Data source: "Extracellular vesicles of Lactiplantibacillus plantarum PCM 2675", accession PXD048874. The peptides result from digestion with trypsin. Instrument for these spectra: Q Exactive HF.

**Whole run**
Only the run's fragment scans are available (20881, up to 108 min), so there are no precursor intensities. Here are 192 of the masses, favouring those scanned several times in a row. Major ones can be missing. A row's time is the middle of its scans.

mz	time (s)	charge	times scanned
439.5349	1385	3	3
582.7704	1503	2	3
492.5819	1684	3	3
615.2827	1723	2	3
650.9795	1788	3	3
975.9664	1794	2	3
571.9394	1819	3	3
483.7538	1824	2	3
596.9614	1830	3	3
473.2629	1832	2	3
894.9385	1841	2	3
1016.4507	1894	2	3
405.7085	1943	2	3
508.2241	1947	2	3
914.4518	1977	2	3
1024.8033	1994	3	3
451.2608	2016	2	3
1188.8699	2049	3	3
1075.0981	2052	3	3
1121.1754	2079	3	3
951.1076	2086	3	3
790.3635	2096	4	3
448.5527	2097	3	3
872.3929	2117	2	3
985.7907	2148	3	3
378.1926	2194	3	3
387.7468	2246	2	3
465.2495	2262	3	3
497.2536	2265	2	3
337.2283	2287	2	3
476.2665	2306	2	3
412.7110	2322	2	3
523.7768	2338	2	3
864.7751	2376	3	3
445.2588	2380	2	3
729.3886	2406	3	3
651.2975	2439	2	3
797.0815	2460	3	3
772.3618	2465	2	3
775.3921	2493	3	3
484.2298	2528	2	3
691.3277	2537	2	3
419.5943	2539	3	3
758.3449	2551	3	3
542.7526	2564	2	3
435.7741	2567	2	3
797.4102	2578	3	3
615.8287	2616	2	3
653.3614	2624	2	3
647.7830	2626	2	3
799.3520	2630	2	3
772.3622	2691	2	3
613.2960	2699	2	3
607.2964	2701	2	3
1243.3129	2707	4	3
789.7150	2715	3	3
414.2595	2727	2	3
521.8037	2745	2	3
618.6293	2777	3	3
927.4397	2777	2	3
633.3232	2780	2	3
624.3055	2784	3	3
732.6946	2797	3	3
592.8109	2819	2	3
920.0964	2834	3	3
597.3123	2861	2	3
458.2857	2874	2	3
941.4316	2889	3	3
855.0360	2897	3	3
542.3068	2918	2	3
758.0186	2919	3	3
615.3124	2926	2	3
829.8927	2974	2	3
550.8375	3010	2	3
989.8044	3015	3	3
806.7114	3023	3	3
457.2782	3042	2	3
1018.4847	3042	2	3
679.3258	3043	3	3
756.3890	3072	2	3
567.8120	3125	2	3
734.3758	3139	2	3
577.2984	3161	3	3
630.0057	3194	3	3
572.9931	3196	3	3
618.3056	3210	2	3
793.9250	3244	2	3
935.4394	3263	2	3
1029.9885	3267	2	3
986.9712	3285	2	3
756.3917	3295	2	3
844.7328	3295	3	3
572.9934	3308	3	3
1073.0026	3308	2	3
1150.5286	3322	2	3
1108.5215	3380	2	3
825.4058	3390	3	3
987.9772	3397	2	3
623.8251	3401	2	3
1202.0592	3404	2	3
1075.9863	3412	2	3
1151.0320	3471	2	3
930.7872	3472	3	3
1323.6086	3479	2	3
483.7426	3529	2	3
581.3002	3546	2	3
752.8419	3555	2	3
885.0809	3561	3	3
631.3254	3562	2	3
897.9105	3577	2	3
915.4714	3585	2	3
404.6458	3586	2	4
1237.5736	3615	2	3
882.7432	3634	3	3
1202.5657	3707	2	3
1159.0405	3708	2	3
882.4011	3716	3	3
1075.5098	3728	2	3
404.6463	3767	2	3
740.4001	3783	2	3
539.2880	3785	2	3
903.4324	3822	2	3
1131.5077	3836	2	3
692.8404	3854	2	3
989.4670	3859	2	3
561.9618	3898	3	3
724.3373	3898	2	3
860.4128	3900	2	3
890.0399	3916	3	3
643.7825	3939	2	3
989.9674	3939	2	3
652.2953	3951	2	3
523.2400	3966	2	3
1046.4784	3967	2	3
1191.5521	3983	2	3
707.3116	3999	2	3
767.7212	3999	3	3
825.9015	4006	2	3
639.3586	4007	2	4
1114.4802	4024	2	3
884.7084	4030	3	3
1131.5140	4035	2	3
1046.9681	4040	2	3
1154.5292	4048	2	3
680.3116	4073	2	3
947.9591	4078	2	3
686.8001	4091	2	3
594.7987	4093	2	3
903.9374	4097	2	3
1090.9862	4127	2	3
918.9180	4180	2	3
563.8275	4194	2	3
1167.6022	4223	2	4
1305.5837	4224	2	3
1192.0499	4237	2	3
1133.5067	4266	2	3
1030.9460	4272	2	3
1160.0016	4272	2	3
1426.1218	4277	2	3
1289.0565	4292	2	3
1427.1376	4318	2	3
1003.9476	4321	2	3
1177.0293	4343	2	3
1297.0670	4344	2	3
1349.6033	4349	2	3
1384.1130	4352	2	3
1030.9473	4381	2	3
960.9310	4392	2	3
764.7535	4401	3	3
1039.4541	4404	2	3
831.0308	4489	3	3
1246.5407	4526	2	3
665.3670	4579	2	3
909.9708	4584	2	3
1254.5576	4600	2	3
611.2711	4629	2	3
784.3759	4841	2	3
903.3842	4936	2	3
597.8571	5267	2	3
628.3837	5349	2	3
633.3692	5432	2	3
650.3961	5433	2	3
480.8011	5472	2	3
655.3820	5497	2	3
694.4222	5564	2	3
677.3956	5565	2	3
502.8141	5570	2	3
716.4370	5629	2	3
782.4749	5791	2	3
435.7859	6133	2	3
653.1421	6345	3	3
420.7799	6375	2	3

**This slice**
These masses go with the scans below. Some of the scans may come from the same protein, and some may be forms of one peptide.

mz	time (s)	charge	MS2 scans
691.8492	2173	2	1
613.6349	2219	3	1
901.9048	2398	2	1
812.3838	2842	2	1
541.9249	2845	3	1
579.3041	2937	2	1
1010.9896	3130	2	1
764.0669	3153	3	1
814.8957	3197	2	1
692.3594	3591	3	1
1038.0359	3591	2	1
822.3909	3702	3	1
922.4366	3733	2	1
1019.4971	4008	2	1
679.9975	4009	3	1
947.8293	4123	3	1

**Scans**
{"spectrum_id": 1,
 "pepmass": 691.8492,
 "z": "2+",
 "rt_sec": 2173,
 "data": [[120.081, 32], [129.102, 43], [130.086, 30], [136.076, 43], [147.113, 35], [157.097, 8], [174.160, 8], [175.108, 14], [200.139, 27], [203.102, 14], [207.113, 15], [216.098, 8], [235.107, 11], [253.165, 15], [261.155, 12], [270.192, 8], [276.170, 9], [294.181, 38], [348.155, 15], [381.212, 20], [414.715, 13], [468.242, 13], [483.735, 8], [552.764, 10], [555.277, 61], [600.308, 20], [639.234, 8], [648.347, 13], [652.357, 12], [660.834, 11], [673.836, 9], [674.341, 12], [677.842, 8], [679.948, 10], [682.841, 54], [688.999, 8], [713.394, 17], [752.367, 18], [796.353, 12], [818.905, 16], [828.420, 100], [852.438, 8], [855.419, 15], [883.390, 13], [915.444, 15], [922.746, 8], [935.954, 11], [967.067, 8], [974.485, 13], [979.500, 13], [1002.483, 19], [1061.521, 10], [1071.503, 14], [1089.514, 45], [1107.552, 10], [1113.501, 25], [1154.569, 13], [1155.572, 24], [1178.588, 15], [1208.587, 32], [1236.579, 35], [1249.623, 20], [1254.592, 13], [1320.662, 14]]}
What it could be: {"IRDSGALDSSSFK": "very strong"}
Fragment ions: 120.08 immonium F, 129.10 y1-H2O+, 130.09 y1-NH3+, 147.11 y1+, 207.11 internal SF-CO, 216.10 internal SGA, 235.11 internal SF, 253.17 b2-NH3+, 270.19 b2+, 276.17 y2-H2O+, 294.18 y2+, 381.21 y3+, 414.72 b8++, 468.24 y4+, 555.28 y5+, 600.31 b6+, 682.84 parent-H2O++, 713.39 b7+, 828.42 b8+, 915.44 b9+, 974.49 a10+, 1002.48 b10+, 1061.52 a11+, 1071.50 b11-H2O+, 1089.51 b11+, 1113.50 y11+, 1208.59 a12+, 1236.58 b12+

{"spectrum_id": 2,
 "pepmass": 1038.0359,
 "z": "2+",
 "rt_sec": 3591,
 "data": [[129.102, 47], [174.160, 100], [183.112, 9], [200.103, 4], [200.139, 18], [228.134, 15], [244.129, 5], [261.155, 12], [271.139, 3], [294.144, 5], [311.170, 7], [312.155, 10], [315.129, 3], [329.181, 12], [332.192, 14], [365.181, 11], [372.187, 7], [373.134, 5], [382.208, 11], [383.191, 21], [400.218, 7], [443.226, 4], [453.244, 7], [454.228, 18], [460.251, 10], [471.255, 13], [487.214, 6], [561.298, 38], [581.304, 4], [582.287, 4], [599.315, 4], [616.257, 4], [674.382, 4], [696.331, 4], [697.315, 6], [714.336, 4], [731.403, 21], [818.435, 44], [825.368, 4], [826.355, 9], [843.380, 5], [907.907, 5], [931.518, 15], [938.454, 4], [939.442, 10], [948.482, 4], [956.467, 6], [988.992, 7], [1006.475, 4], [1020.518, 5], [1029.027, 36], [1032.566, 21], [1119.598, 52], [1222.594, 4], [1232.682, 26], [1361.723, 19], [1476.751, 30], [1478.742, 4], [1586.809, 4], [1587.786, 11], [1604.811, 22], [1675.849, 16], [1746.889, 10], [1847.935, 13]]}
What it could be: {"QVTAAQDELSTLSGITQANK": "very strong"}
Fragment ions: 129.10 y1-H2O+, 200.10 internal AQ, 200.14 a2+, 228.13 b2+, 244.13 y2-NH3+, 261.16 y2+, 271.14 internal AAQ, 311.17 b3-H2O+, 312.16 b3-NH3+, 315.13 internal AQD, 329.18 b3+, 332.19 y3+, 372.19 internal TAAQ, 373.13 internal QDE, 382.21 b4-H2O+, 383.19 b4-NH3+, 400.22 b4+, 443.23 y4-NH3+, 453.24 b5-H2O+, 454.23 b5-NH3+, 460.25 y4+, 471.26 b5+, 561.30 y5+, 581.30 b6-H2O+, 582.29 b6-NH3+, 599.32 b6+, 674.38 y6+, 696.33 b7-H2O+, 697.32 b7-NH3+, 714.34 b7+, 731.40 y7+, 818.44 y8+, 825.37 b8-H2O+, 826.36 b8-NH3+, 843.38 b8+, 931.52 y9+, 938.45 b9-H2O+, 939.44 b9-NH3+, 956.47 b9+, 1029.03 parent-H2O++, 1032.57 y10+, 1119.60 y11+, 1232.68 y12+, 1361.72 y13+, 1476.75 y14+, 1586.81 y15-H2O+, 1587.79 y15-NH3+, 1604.81 y15+, 1675.85 y16+, 1746.89 y17+, 1847.94 y18+

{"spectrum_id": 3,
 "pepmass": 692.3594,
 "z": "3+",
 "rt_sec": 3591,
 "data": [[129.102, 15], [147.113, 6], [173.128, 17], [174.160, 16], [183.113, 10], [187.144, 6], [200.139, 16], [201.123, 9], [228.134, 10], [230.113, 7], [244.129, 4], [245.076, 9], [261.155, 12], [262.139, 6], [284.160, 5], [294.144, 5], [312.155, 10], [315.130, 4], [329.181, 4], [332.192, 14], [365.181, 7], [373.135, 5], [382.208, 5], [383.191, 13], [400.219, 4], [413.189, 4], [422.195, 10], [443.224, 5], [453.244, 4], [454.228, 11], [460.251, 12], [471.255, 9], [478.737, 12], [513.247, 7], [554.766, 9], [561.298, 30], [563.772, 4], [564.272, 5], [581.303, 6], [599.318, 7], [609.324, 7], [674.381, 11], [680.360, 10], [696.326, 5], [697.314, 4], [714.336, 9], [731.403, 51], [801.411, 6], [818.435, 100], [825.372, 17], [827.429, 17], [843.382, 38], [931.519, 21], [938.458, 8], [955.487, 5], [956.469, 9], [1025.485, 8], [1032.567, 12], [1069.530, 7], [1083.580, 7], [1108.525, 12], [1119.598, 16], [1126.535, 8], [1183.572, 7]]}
The same neutral mass as scan 2, at another charge and at about the same time. Shared peaks include scan 2's y4+, y5+, y6+, y7+, y8+, y9+, y10+ and y11+.
What it could be: {"QVTAAQDELSTLSGITQANK": "very strong"}
Fragment ions: 129.10 y1-H2O+, 147.11 y1+, 200.14 a2+, 228.13 b2+, 230.11 internal TQ, 244.13 y2-NH3+, 245.08 internal DE, 261.16 y2+, 312.16 b3-NH3+, 315.13 internal AQD, 329.18 b3+, 332.19 y3+, 373.14 internal QDE, 382.21 b4-H2O+, 383.19 b4-NH3+, 400.22 b4+, 443.22 y4-NH3+, 453.24 b5-H2O+, 454.23 b5-NH3+, 460.25 y4+, 471.26 b5+, 561.30 y5+, 581.30 b6-H2O+, 599.32 b6+, 674.38 y6+, 696.33 b7-H2O+, 697.31 b7-NH3+, 714.34 b7+, 731.40 y7+, 801.41 y8-NH3+, 818.44 y8+, 825.37 b8-H2O+, 843.38 b8+, 931.52 y9+, 938.46 b9-H2O+, 956.47 b9+, 1025.49 b10-H2O+, 1032.57 y10+, 1119.60 y11+, 1126.54 b11-H2O+
Another precursor seems to contribute: SLNNQFASFIDK, charge 2, m/z 692.35; its peaks: 201.12 b2+, 262.14 y2+, 609.32 y5+, 680.36 y6+, 827.43 y7+, 955.49 y8+, 1069.53 y9+, 1183.57 y10+

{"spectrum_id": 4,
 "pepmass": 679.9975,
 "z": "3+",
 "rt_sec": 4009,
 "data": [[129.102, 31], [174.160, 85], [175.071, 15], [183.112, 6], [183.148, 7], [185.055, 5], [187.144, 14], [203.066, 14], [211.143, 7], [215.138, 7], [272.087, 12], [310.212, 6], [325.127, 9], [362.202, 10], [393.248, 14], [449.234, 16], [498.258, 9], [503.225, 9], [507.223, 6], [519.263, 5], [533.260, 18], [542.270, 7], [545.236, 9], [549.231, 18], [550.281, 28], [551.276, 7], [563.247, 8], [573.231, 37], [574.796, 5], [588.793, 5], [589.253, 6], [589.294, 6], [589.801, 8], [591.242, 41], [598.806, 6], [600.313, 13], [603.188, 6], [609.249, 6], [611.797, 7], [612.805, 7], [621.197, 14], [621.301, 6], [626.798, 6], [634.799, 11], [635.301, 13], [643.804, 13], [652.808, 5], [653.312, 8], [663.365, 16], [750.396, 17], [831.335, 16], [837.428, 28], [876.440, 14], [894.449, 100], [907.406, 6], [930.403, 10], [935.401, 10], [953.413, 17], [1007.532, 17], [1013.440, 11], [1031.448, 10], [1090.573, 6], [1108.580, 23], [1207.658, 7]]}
What it could be: {"DSSSDEPIVTLGSSLTSSQK": "very strong"}
Fragment ions: 129.10 y1-H2O+, 175.07 a2+, 183.15 internal PI-CO, 185.06 b2-H2O+, 187.14 internal TL-CO, 203.07 b2+, 211.14 internal PI, 215.14 internal TL, 272.09 b3-H2O+, 310.21 internal PIV, 362.20 y3+, 449.23 y4+, 533.26 y5-NH3+, 550.28 y5+, 603.19 b6-H2O+, 621.20 b6+, 663.37 y6+, 750.40 y7+, 831.34 b8+, 837.43 y8+, 876.44 y9-H2O+, 894.45 y9+, 930.40 b9+, 1007.53 y10+, 1013.44 b10-H2O+, 1031.45 b10+, 1090.57 y11-H2O+, 1108.58 y11+, 1207.66 y12+

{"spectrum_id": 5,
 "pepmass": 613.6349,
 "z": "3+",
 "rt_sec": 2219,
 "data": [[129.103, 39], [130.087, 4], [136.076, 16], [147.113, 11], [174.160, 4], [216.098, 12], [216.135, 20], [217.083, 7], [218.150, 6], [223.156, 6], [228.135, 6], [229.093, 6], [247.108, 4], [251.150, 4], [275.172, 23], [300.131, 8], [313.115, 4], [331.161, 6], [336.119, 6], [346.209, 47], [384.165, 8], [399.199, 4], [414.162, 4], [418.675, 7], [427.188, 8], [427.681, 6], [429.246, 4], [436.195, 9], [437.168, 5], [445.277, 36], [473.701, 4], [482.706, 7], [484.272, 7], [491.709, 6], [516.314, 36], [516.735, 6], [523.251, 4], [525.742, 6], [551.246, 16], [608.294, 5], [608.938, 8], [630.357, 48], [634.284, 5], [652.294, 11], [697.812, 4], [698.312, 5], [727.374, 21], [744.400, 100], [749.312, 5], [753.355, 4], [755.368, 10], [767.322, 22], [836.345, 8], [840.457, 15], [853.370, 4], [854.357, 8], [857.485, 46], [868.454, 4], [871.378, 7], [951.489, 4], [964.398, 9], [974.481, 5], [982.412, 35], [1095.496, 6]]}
What it could be: {"SKDGYTDSQLNNAVAGAK": "very strong"}
Fragment ions: 129.10 y1-H2O+, 130.09 y1-NH3+, 136.08 immonium Y, 147.11 y1+, 216.10 internal SQ, 216.14 b2+, 217.08 internal TD, 218.15 y2+, 228.14 internal LN, 229.09 internal NN, 275.17 y3+, 300.13 internal NNA, 331.16 b3+, 336.12 internal DGY, 346.21 y4+, 384.17 b7++, 399.20 internal NNAV, 418.68 b8-H2O++, 427.68 b8++, 429.25 y9++, 437.17 internal DGYT, 445.28 y5+, 482.71 b9-H2O++, 491.71 b9++, 516.31 y6+, 523.25 a5+, 551.25 b5+, 630.36 y7+, 634.28 b6-H2O+, 652.29 b6+, 697.81 b13++, 698.31 b13++ isotope, 727.37 y8-NH3+, 744.40 y8+, 749.31 b7-H2O+, 767.32 b7+, 836.35 b8-H2O+, 840.46 y9-NH3+, 854.36 b8+, 857.49 y9+, 964.40 b9-H2O+, 982.41 b9+, 1095.50 b10+

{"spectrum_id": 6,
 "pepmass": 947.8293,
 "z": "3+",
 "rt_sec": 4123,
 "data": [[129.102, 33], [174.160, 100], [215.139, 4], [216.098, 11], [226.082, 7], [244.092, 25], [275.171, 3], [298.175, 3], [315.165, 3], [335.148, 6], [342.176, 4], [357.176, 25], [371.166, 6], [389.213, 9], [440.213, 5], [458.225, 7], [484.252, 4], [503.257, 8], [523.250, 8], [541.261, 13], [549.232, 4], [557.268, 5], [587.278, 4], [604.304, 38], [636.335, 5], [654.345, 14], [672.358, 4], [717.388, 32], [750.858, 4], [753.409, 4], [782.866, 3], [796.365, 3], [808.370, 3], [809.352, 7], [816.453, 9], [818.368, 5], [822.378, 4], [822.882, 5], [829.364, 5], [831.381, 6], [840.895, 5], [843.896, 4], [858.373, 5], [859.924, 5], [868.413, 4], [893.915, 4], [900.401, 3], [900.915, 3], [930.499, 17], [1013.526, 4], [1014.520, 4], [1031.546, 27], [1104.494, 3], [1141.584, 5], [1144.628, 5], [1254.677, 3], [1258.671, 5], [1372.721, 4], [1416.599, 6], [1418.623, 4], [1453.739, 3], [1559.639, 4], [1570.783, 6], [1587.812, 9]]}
What it could be: {"NEITTIVNQQITNNNLTNVITNNQK": "very strong"}
Fragment ions: 129.10 y1-H2O+, 215.14 internal IT, 216.10 a2+, 226.08 b2-H2O+, 244.09 b2+, 275.17 y2+, 315.17 internal TNV, 342.18 internal VNQ, 357.18 b3+, 371.17 internal NQQ, 389.21 y3+, 440.21 b4-H2O+, 458.23 b4+, 484.25 internal NQQI, 503.26 y4+, 541.26 b5-H2O+, 587.28 y5-NH3+, 604.30 y5+, 654.35 b6-H2O+, 672.36 b6+, 717.39 y6+, 753.41 b7-H2O+, 816.45 y7+, 930.50 y8+, 1013.53 b9+, 1014.52 y9-NH3+, 1031.55 y9+, 1141.58 b10+, 1144.63 y10+, 1254.68 b11+, 1258.67 y11+, 1372.72 y12+, 1570.78 y14-NH3+, 1587.81 y14+

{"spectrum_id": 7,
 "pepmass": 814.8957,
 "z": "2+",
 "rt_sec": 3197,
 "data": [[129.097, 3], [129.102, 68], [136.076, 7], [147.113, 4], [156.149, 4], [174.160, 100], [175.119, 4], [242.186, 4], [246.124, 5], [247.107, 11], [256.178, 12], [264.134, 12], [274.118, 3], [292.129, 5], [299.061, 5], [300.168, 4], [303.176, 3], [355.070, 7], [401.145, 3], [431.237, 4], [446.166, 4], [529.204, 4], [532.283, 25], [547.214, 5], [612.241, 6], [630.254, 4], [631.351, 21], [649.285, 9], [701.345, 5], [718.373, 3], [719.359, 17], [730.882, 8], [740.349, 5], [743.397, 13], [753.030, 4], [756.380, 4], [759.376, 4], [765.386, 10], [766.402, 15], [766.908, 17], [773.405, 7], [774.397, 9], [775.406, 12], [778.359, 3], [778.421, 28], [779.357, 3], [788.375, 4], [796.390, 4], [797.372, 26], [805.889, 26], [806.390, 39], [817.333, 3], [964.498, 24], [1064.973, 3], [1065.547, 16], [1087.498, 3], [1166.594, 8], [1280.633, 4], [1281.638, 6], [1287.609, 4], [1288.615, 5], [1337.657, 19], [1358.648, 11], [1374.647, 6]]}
What it could be: {"QYGNTTWFVTQQR": "very strong"}
Fragment ions: 136.08 immonium Y, 175.12 y1+, 264.13 a2+, 274.12 b2-H2O+, 292.13 b2+, 303.18 y2+, 431.24 y3+, 446.17 b4-NH3+, 532.28 y4+, 547.21 b5-NH3+, 631.35 y5+, 778.42 y6+, 805.89 parent-H2O++, 806.39 parent-H2O++ isotope, 964.50 y7+, 1065.55 y8+, 1166.59 y9+, 1280.63 y10+, 1281.64 y10+ isotope, 1337.66 y11+

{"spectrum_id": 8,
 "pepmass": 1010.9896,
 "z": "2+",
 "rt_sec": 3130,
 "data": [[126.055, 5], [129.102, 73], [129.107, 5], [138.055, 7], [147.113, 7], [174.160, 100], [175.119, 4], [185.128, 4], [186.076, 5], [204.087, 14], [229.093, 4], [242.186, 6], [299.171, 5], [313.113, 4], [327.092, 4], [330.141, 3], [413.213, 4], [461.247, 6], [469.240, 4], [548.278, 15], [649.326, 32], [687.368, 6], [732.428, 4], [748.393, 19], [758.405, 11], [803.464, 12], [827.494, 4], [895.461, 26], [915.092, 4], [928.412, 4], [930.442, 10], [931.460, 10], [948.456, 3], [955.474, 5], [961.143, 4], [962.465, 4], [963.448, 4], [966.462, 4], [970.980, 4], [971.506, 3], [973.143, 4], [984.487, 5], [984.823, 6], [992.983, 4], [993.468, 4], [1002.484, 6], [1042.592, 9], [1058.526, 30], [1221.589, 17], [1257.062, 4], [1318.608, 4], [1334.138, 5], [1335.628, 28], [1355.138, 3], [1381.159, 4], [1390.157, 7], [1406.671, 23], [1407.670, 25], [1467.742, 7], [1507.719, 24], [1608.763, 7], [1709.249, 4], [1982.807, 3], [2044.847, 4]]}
What it could be: {"LANNTTANYYFVTSANTR": "very strong"}
Fragment ions: 175.12 y1+, 185.13 b2+, 299.17 b3+, 330.14 internal NNT, 413.21 b4+, 461.25 y4+, 548.28 y5+, 649.33 y6+, 748.39 y7+, 895.46 y8+, 963.45 b9+, 1002.48 parent-NH3++, 1058.53 y9+, 1221.59 y10+, 1318.61 y11-NH3+, 1335.63 y11+, 1406.67 y12+, 1407.67 y12+ isotope, 1507.72 y13+, 1608.76 y14+

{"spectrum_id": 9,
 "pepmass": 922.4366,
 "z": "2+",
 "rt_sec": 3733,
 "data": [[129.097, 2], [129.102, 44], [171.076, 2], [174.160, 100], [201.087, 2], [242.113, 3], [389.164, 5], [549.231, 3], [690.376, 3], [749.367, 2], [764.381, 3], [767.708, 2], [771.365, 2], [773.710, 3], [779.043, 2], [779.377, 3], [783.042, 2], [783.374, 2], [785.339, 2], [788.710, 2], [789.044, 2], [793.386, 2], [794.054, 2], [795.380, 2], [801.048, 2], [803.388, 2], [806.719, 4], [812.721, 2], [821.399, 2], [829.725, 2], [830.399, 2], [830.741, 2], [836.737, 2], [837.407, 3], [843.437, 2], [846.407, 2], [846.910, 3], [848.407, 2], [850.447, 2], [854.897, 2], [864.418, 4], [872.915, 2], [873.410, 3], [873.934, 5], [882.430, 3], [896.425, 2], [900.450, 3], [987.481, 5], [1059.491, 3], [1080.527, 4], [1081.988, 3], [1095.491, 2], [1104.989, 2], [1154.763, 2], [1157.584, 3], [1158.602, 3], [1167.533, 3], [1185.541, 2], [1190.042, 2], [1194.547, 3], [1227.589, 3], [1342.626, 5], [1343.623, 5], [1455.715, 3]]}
What it could be: {"STAEIDFNNTTNEFLK": "strong"}
Fragment ions: 129.10 y1-H2O+, 171.08 b2-H2O+, 242.11 b3-H2O+, 389.16 b4+, 1080.53 y9+, 1194.55 b11+, 1227.59 y10+, 1342.63 y11+, 1343.62 y11+ isotope, 1455.72 y12+

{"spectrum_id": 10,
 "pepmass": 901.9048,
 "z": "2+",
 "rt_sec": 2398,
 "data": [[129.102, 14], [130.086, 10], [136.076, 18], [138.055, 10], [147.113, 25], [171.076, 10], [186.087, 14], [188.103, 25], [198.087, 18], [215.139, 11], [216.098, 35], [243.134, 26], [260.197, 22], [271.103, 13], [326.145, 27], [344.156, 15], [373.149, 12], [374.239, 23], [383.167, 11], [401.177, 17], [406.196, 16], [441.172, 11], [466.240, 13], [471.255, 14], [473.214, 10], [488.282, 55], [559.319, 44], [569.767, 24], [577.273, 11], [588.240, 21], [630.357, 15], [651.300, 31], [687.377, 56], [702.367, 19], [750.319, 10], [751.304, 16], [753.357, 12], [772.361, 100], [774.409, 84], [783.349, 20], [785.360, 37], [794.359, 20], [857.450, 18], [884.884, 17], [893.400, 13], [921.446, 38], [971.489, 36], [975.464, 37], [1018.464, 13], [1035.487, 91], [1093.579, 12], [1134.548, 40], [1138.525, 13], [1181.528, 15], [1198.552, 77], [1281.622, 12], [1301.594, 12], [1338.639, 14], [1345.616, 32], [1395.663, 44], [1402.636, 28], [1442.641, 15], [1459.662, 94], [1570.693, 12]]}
What it could be: {"NTQGGFYNM[+15.9949]SGAANNLK": "strong"}
Fragment ions: 129.10 y1-H2O+, 130.09 y1-NH3+, 136.08 immonium Y, 147.11 y1+, 186.09 internal QG, 188.10 a2+, 198.09 b2-H2O+, 216.10 b2+, 260.20 y2+, 326.15 b3-H2O+, 344.16 b3+, 374.24 y3+, 383.17 b4-H2O+, 401.18 b4+, 441.17 b5-NH3+, 471.26 y4-NH3+, 488.28 y4+, 559.32 y5+, 588.24 b6-NH3+, 630.36 y6+, 687.38 y7+, 750.32 b7-H2O+, 751.30 b7-NH3+, 774.41 y8+, 785.36 y15-H2O++, 794.36 y15++, 857.45 y9-CH4SO+, 893.40 parent-NH3++, 921.45 y9+, 971.49 y10-CH4SO+, 1018.46 y10-NH3+, 1035.49 y10+, 1134.55 y11-CH4SO+, 1181.53 y11-NH3+, 1198.55 y11+, 1281.62 y12-CH4SO+, 1338.64 y13-CH4SO+, 1345.62 y12+, 1395.66 y14-CH4SO+, 1402.64 y13+, 1442.64 y14-NH3+, 1459.66 y14+, 1570.69 y15-NH3+

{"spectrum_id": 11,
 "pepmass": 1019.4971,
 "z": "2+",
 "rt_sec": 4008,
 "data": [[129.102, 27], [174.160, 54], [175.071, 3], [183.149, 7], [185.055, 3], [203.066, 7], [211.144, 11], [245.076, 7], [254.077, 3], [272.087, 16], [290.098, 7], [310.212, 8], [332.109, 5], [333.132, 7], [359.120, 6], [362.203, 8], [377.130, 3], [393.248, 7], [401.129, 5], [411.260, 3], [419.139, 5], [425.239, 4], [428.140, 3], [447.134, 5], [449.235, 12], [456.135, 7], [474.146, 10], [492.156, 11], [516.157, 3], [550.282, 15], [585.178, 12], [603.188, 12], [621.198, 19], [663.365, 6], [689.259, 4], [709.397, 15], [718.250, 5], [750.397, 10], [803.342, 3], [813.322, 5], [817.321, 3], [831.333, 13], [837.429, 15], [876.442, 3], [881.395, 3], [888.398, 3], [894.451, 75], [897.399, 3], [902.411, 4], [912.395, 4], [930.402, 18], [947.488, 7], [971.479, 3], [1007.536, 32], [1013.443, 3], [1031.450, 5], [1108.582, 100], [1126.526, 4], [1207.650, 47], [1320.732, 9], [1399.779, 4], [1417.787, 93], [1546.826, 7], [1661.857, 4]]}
The same neutral mass as scan 4, in a different charge state and at about the same time. Recurring here: scan 4's y5+, y6+, y7+, y8+, y9+, y10+, y11+ and y12+.
What it could be: {"DSSSDEPIVTLGSSLTSSQK": "very strong"}
Fragment ions: 129.10 y1-H2O+, 175.07 a2+, 183.15 internal PI-CO, 185.06 b2-H2O+, 203.07 b2+, 211.14 internal PI, 245.08 internal DE, 272.09 b3-H2O+, 290.10 b3+, 310.21 internal PIV, 332.11 internal SDE, 359.12 b4-H2O+, 362.20 y3+, 377.13 b4+, 411.26 internal PIVT, 419.14 internal SSDE, 449.24 y4+, 474.15 b5-H2O+, 492.16 b5+, 550.28 y5+, 603.19 b6-H2O+, 621.20 b6+, 663.37 y6+, 709.40 y14++, 718.25 b7+, 750.40 y7+, 803.34 a8+, 813.32 b8-H2O+, 831.33 b8+, 837.43 y8+, 876.44 y9-H2O+, 894.45 y9+, 902.41 a9+, 912.40 b9-H2O+, 930.40 b9+, 1007.54 y10+, 1013.44 b10-H2O+, 1031.45 b10+, 1108.58 y11+, 1126.53 b11-H2O+, 1207.65 y12+, 1320.73 y13+, 1399.78 y14-H2O+, 1417.79 y14+, 1546.83 y15+, 1661.86 y16+

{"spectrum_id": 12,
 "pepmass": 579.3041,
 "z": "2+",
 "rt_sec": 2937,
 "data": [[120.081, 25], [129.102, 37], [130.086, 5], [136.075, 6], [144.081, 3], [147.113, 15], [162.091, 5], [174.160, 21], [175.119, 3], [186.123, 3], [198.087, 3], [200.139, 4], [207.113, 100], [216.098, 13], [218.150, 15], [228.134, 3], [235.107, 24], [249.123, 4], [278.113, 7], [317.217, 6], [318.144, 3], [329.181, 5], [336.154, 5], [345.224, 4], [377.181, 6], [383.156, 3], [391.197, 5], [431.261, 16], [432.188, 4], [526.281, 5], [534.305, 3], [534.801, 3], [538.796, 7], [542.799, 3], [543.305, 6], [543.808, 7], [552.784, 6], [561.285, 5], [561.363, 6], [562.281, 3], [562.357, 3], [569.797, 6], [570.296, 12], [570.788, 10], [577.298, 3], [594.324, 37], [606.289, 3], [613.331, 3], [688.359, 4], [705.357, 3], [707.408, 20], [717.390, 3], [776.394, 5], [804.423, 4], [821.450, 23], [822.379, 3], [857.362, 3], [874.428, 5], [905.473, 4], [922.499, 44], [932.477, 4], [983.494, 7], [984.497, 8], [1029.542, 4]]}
What it could be: {"SFTNLYNVAK at M+1": "very strong"}
Fragment ions: 120.08 immonium F, 129.10 y1-H2O+, 130.09 y1-NH3+, 136.08 immonium Y, 147.11 y1+, 198.09 internal TN-H2O, 200.14 y2-H2O+, 207.11 a2+, 216.10 internal TN, 218.15 y2+, 228.13 internal NL, 235.11 b2+, 249.12 internal FT, 278.11 internal YN, 317.22 y3+, 318.14 b3-H2O+, 329.18 internal TNL, 336.15 b3+, 377.18 internal YNV, 391.20 internal NLY, 431.26 y4+, 432.19 b4-H2O+, 526.28 y9-H2O++, 569.80 parent-H2O++, 570.30 parent-H2O++ isotope, 577.30 y5-NH3+, 594.32 y5+, 707.41 y6+, 804.42 y7-NH3+, 821.45 y7+, 822.38 b7-H2O+, 905.47 y8-NH3+, 922.50 y8+

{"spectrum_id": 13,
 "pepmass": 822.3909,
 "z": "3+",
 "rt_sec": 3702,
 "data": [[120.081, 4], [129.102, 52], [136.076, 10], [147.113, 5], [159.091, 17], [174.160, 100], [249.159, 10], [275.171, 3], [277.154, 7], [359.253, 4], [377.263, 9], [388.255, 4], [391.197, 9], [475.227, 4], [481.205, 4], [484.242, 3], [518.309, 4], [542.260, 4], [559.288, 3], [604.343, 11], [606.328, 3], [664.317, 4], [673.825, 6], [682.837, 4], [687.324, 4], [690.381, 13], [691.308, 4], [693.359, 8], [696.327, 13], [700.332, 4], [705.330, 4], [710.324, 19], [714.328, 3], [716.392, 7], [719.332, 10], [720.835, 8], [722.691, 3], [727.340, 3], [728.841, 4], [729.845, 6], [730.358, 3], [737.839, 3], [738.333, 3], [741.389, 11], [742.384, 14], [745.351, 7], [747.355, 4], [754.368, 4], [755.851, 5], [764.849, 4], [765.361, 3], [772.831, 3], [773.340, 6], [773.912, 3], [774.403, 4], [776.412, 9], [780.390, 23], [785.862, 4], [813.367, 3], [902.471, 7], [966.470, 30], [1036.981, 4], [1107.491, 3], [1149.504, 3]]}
What it could be: {"YLNPAGESFTSSSGVWSSAM[+15.9949]IQK at M+2": "very strong"}
Fragment ions: 120.08 immonium F, 129.10 y1-H2O+, 136.08 immonium Y, 147.11 y1+, 159.09 immonium W, 249.16 a2+, 275.17 y2+, 277.15 b2+, 388.26 y3+, 391.20 b3+, 475.23 y8-NH3++, 542.26 b5-NH3+, 559.29 b5+, 606.33 y5+, 693.36 y6+, 716.39 y7-CH4SO+, 727.34 b7-H2O+, 745.35 b7+, 780.39 y7+, 902.47 y8-CH4SO+, 966.47 y8+, 1036.98 y20++

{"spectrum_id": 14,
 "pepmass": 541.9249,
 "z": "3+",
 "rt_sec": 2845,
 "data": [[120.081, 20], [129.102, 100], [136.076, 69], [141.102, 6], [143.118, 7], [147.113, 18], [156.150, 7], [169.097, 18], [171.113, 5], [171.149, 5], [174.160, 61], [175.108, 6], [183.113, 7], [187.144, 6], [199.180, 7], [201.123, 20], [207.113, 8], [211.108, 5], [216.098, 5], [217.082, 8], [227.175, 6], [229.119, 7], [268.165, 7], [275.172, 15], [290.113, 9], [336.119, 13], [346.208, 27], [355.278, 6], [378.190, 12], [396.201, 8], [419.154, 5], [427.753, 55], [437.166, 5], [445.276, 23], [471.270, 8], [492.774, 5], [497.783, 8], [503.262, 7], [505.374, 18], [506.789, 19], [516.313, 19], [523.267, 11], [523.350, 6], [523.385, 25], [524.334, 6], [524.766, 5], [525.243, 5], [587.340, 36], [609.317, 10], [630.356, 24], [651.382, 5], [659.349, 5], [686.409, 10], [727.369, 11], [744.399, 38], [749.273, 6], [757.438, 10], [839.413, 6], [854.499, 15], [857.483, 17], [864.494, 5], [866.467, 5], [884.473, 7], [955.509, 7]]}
Compared with scan 5, the neutral mass is about 215.13 Da lighter. The peaks in common include scan 5's y1+, y3+, y4+, y5+, y6+, y7+, y8+ and y9+. Shifted by that mass: that scan's b5+ to 336.12 (b3+ here), b6+ to 437.17 (b4+ here).
What it could be: {"DGYTDSQLNNAVAGAK": "very strong"}
Fragment ions: 129.10 y1-H2O+, 136.08 immonium Y, 147.11 y1+, 201.12 y2-NH3+, 275.17 y3+, 336.12 b3+, 346.21 y4+, 419.15 b4-H2O+, 437.17 b4+, 445.28 y5+, 516.31 y6+, 630.36 y7+, 727.37 y8-NH3+, 744.40 y8+, 749.27 b7-H2O+, 857.48 y9+

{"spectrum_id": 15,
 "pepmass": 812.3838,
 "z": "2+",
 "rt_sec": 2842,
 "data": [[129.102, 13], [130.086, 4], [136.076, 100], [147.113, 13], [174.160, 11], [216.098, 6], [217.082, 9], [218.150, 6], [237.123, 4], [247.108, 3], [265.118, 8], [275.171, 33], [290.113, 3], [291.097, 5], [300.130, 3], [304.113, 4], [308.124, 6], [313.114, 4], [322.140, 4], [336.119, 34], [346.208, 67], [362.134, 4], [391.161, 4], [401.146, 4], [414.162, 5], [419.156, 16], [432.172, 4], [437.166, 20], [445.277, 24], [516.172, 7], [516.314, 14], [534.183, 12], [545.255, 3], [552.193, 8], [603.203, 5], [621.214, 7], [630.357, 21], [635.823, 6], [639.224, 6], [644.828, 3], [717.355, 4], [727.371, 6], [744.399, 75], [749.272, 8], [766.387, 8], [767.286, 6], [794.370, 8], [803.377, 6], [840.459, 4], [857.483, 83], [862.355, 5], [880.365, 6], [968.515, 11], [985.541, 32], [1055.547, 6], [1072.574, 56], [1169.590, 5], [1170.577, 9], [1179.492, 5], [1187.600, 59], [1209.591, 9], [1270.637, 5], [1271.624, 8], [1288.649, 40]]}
The same neutral mass as scan 14, at another charge and at about the same time. Shared peaks include that scan's y1+, y3+, y4+, y5+, y6+, y7+, y8+ and y9+.
What it could be: {"DGYTDSQLNNAVAGAK": "very strong"}
Fragment ions: 129.10 y1-H2O+, 130.09 y1-NH3+, 136.08 immonium Y, 147.11 y1+, 216.10 internal SQ, 217.08 internal TD, 218.15 y2+, 237.12 internal YT-CO, 247.11 internal YT-H2O, 265.12 internal YT, 275.17 y3+, 300.13 internal NNA, 304.11 internal TDS, 308.12 a3+, 322.14 internal GYT, 336.12 b3+, 346.21 y4+, 419.16 b4-H2O+, 432.17 internal TDSQ, 437.17 b4+, 445.28 y5+, 516.31 y6+, 534.18 b5-H2O+, 552.19 b5+, 621.21 b6-H2O+, 630.36 y7+, 635.82 y13-H2O++, 639.22 b6+, 644.83 y13++, 717.36 y14-H2O++, 727.37 y8-NH3+, 744.40 y8+, 749.27 b7-H2O+, 767.29 b7+, 803.38 parent-H2O++, 840.46 y9-NH3+, 857.48 y9+, 862.36 b8-H2O+, 880.37 b8+, 968.52 y10-NH3+, 985.54 y10+, 1055.55 y11-NH3+, 1072.57 y11+, 1169.59 y12-H2O+, 1170.58 y12-NH3+, 1179.49 b11+, 1187.60 y12+, 1270.64 y13-H2O+, 1271.62 y13-NH3+, 1288.65 y13+

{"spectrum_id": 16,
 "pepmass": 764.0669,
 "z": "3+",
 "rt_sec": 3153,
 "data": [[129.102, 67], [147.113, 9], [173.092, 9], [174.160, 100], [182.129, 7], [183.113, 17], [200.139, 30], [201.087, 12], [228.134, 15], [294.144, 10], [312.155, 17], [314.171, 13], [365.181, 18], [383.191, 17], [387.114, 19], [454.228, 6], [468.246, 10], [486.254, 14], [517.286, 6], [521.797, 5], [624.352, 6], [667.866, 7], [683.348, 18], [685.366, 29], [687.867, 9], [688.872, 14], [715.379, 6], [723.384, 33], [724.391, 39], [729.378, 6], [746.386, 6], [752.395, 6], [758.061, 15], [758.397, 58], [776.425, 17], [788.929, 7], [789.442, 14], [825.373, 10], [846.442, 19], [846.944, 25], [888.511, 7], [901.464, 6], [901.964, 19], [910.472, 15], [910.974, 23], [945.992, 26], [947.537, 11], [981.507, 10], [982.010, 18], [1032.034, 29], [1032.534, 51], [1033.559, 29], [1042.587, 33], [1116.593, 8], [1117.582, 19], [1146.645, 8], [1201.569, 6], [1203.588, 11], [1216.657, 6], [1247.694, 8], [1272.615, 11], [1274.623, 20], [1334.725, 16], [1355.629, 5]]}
Against scan 2, this peptide measures about 215.12 Da heavier. The peaks in common include scan 2's b2+. Moved by the same mass: scan 2's y5+ to 776.43 (y7+ here), y8+ to 1033.56 (y10+ here), y9+ to 1146.65 (y11+ here), y10+ to 1247.69 (y12+ here), y11+ to 1334.73 (y13+ here).
What it could be: {"QVTAAQDELSTLSGITQANKSK": "very strong"}
Fragment ions: 129.10 y1-H2O+, 147.11 y1+, 200.14 a2+, 228.13 b2+, 312.16 b3-NH3+, 383.19 b4-NH3+, 454.23 b5-NH3+, 517.29 y10++, 624.35 y12++, 667.87 y13++, 758.06 parent-H2O+++, 758.40 parent-NH3+++, 776.43 y7+, 788.93 y15++, 825.37 b8-H2O+, 846.44 y16++, 846.94 y16++ isotope, 901.46 y17-H2O++, 901.96 y17-NH3++, 910.47 y17++, 910.97 y17++ isotope, 945.99 y18++, 981.51 y19++, 982.01 y19++ isotope, 1032.03 y20++, 1032.53 y20++ isotope, 1033.56 y10+, 1146.65 y11+, 1247.69 y12+, 1334.73 y13+

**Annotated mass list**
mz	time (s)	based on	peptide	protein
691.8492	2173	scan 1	IRDSGALDSSSFK	Extracellular protein (A0A0M4D5D3)
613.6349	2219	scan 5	SKDGYTDSQLNNAVAGAK	Extracellular protein (A0A0M4D5D3)
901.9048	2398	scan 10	NTQGGFYNM[+15.9949]SGAANNLK	Putative endopeptidase p60 (A0A1A0DK67)
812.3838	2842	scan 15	DGYTDSQLNNAVAGAK	Extracellular protein (A0A0M4D5D3)
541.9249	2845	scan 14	DGYTDSQLNNAVAGAK	Extracellular protein (A0A0M4D5D3)
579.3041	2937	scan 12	SFTNLYNVAK at M+1	Putative endopeptidase p60 (A0A1A0DK67)
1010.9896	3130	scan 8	LANNTTANYYFVTSANTR	Putative endopeptidase p60 (A0A1A0DK67)
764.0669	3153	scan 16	QVTAAQDELSTLSGITQANKSK	Extracellular protein (A0A0M4D5D3)
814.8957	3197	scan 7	QYGNTTWFVTQQR	Putative endopeptidase p60 (A0A1A0DK67)
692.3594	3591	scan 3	QVTAAQDELSTLSGITQANK	Extracellular protein (A0A0M4D5D3)
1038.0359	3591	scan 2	QVTAAQDELSTLSGITQANK	Extracellular protein (A0A0M4D5D3)
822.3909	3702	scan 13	YLNPAGESFTSSSGVWSSAM[+15.9949]IQK at M+2	a variant or close relative of Extracellular protein (A0A0M4D5D3)
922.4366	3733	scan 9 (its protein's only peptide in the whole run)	STAEIDFNNTTNEFLK	Uncharacterized protein (A0AAX1KDY5) (rests on one peptide)
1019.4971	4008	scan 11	DSSSDEPIVTLGSSLTSSQK	Extracellular protein (A0A0M4D5D3)
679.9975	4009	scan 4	DSSSDEPIVTLGSSLTSSQK	Extracellular protein (A0A0M4D5D3)
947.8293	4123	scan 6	NEITTIVNQQITNNNLTNVITNNQK	Extracellular protein (A0A0M4D5D3)

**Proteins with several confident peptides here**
- Scans 1, 2, 3, 4, 5, 6, 11, 13, 14, 15 and 16: 8 peptides of Extracellular protein (LPJSA22_03050, A0A0M4D5D3, Lactiplantibacillus plantarum) or of its close relatives.
- Scans 7, 8, 10 and 12: 4 peptides of Putative endopeptidase p60 (LPJSA22_01166, A0A1A0DK67, Lactiplantibacillus plantarum). These scans cover residues 68-84, 93-105, 109-126 and 142-151 of its 263 residues.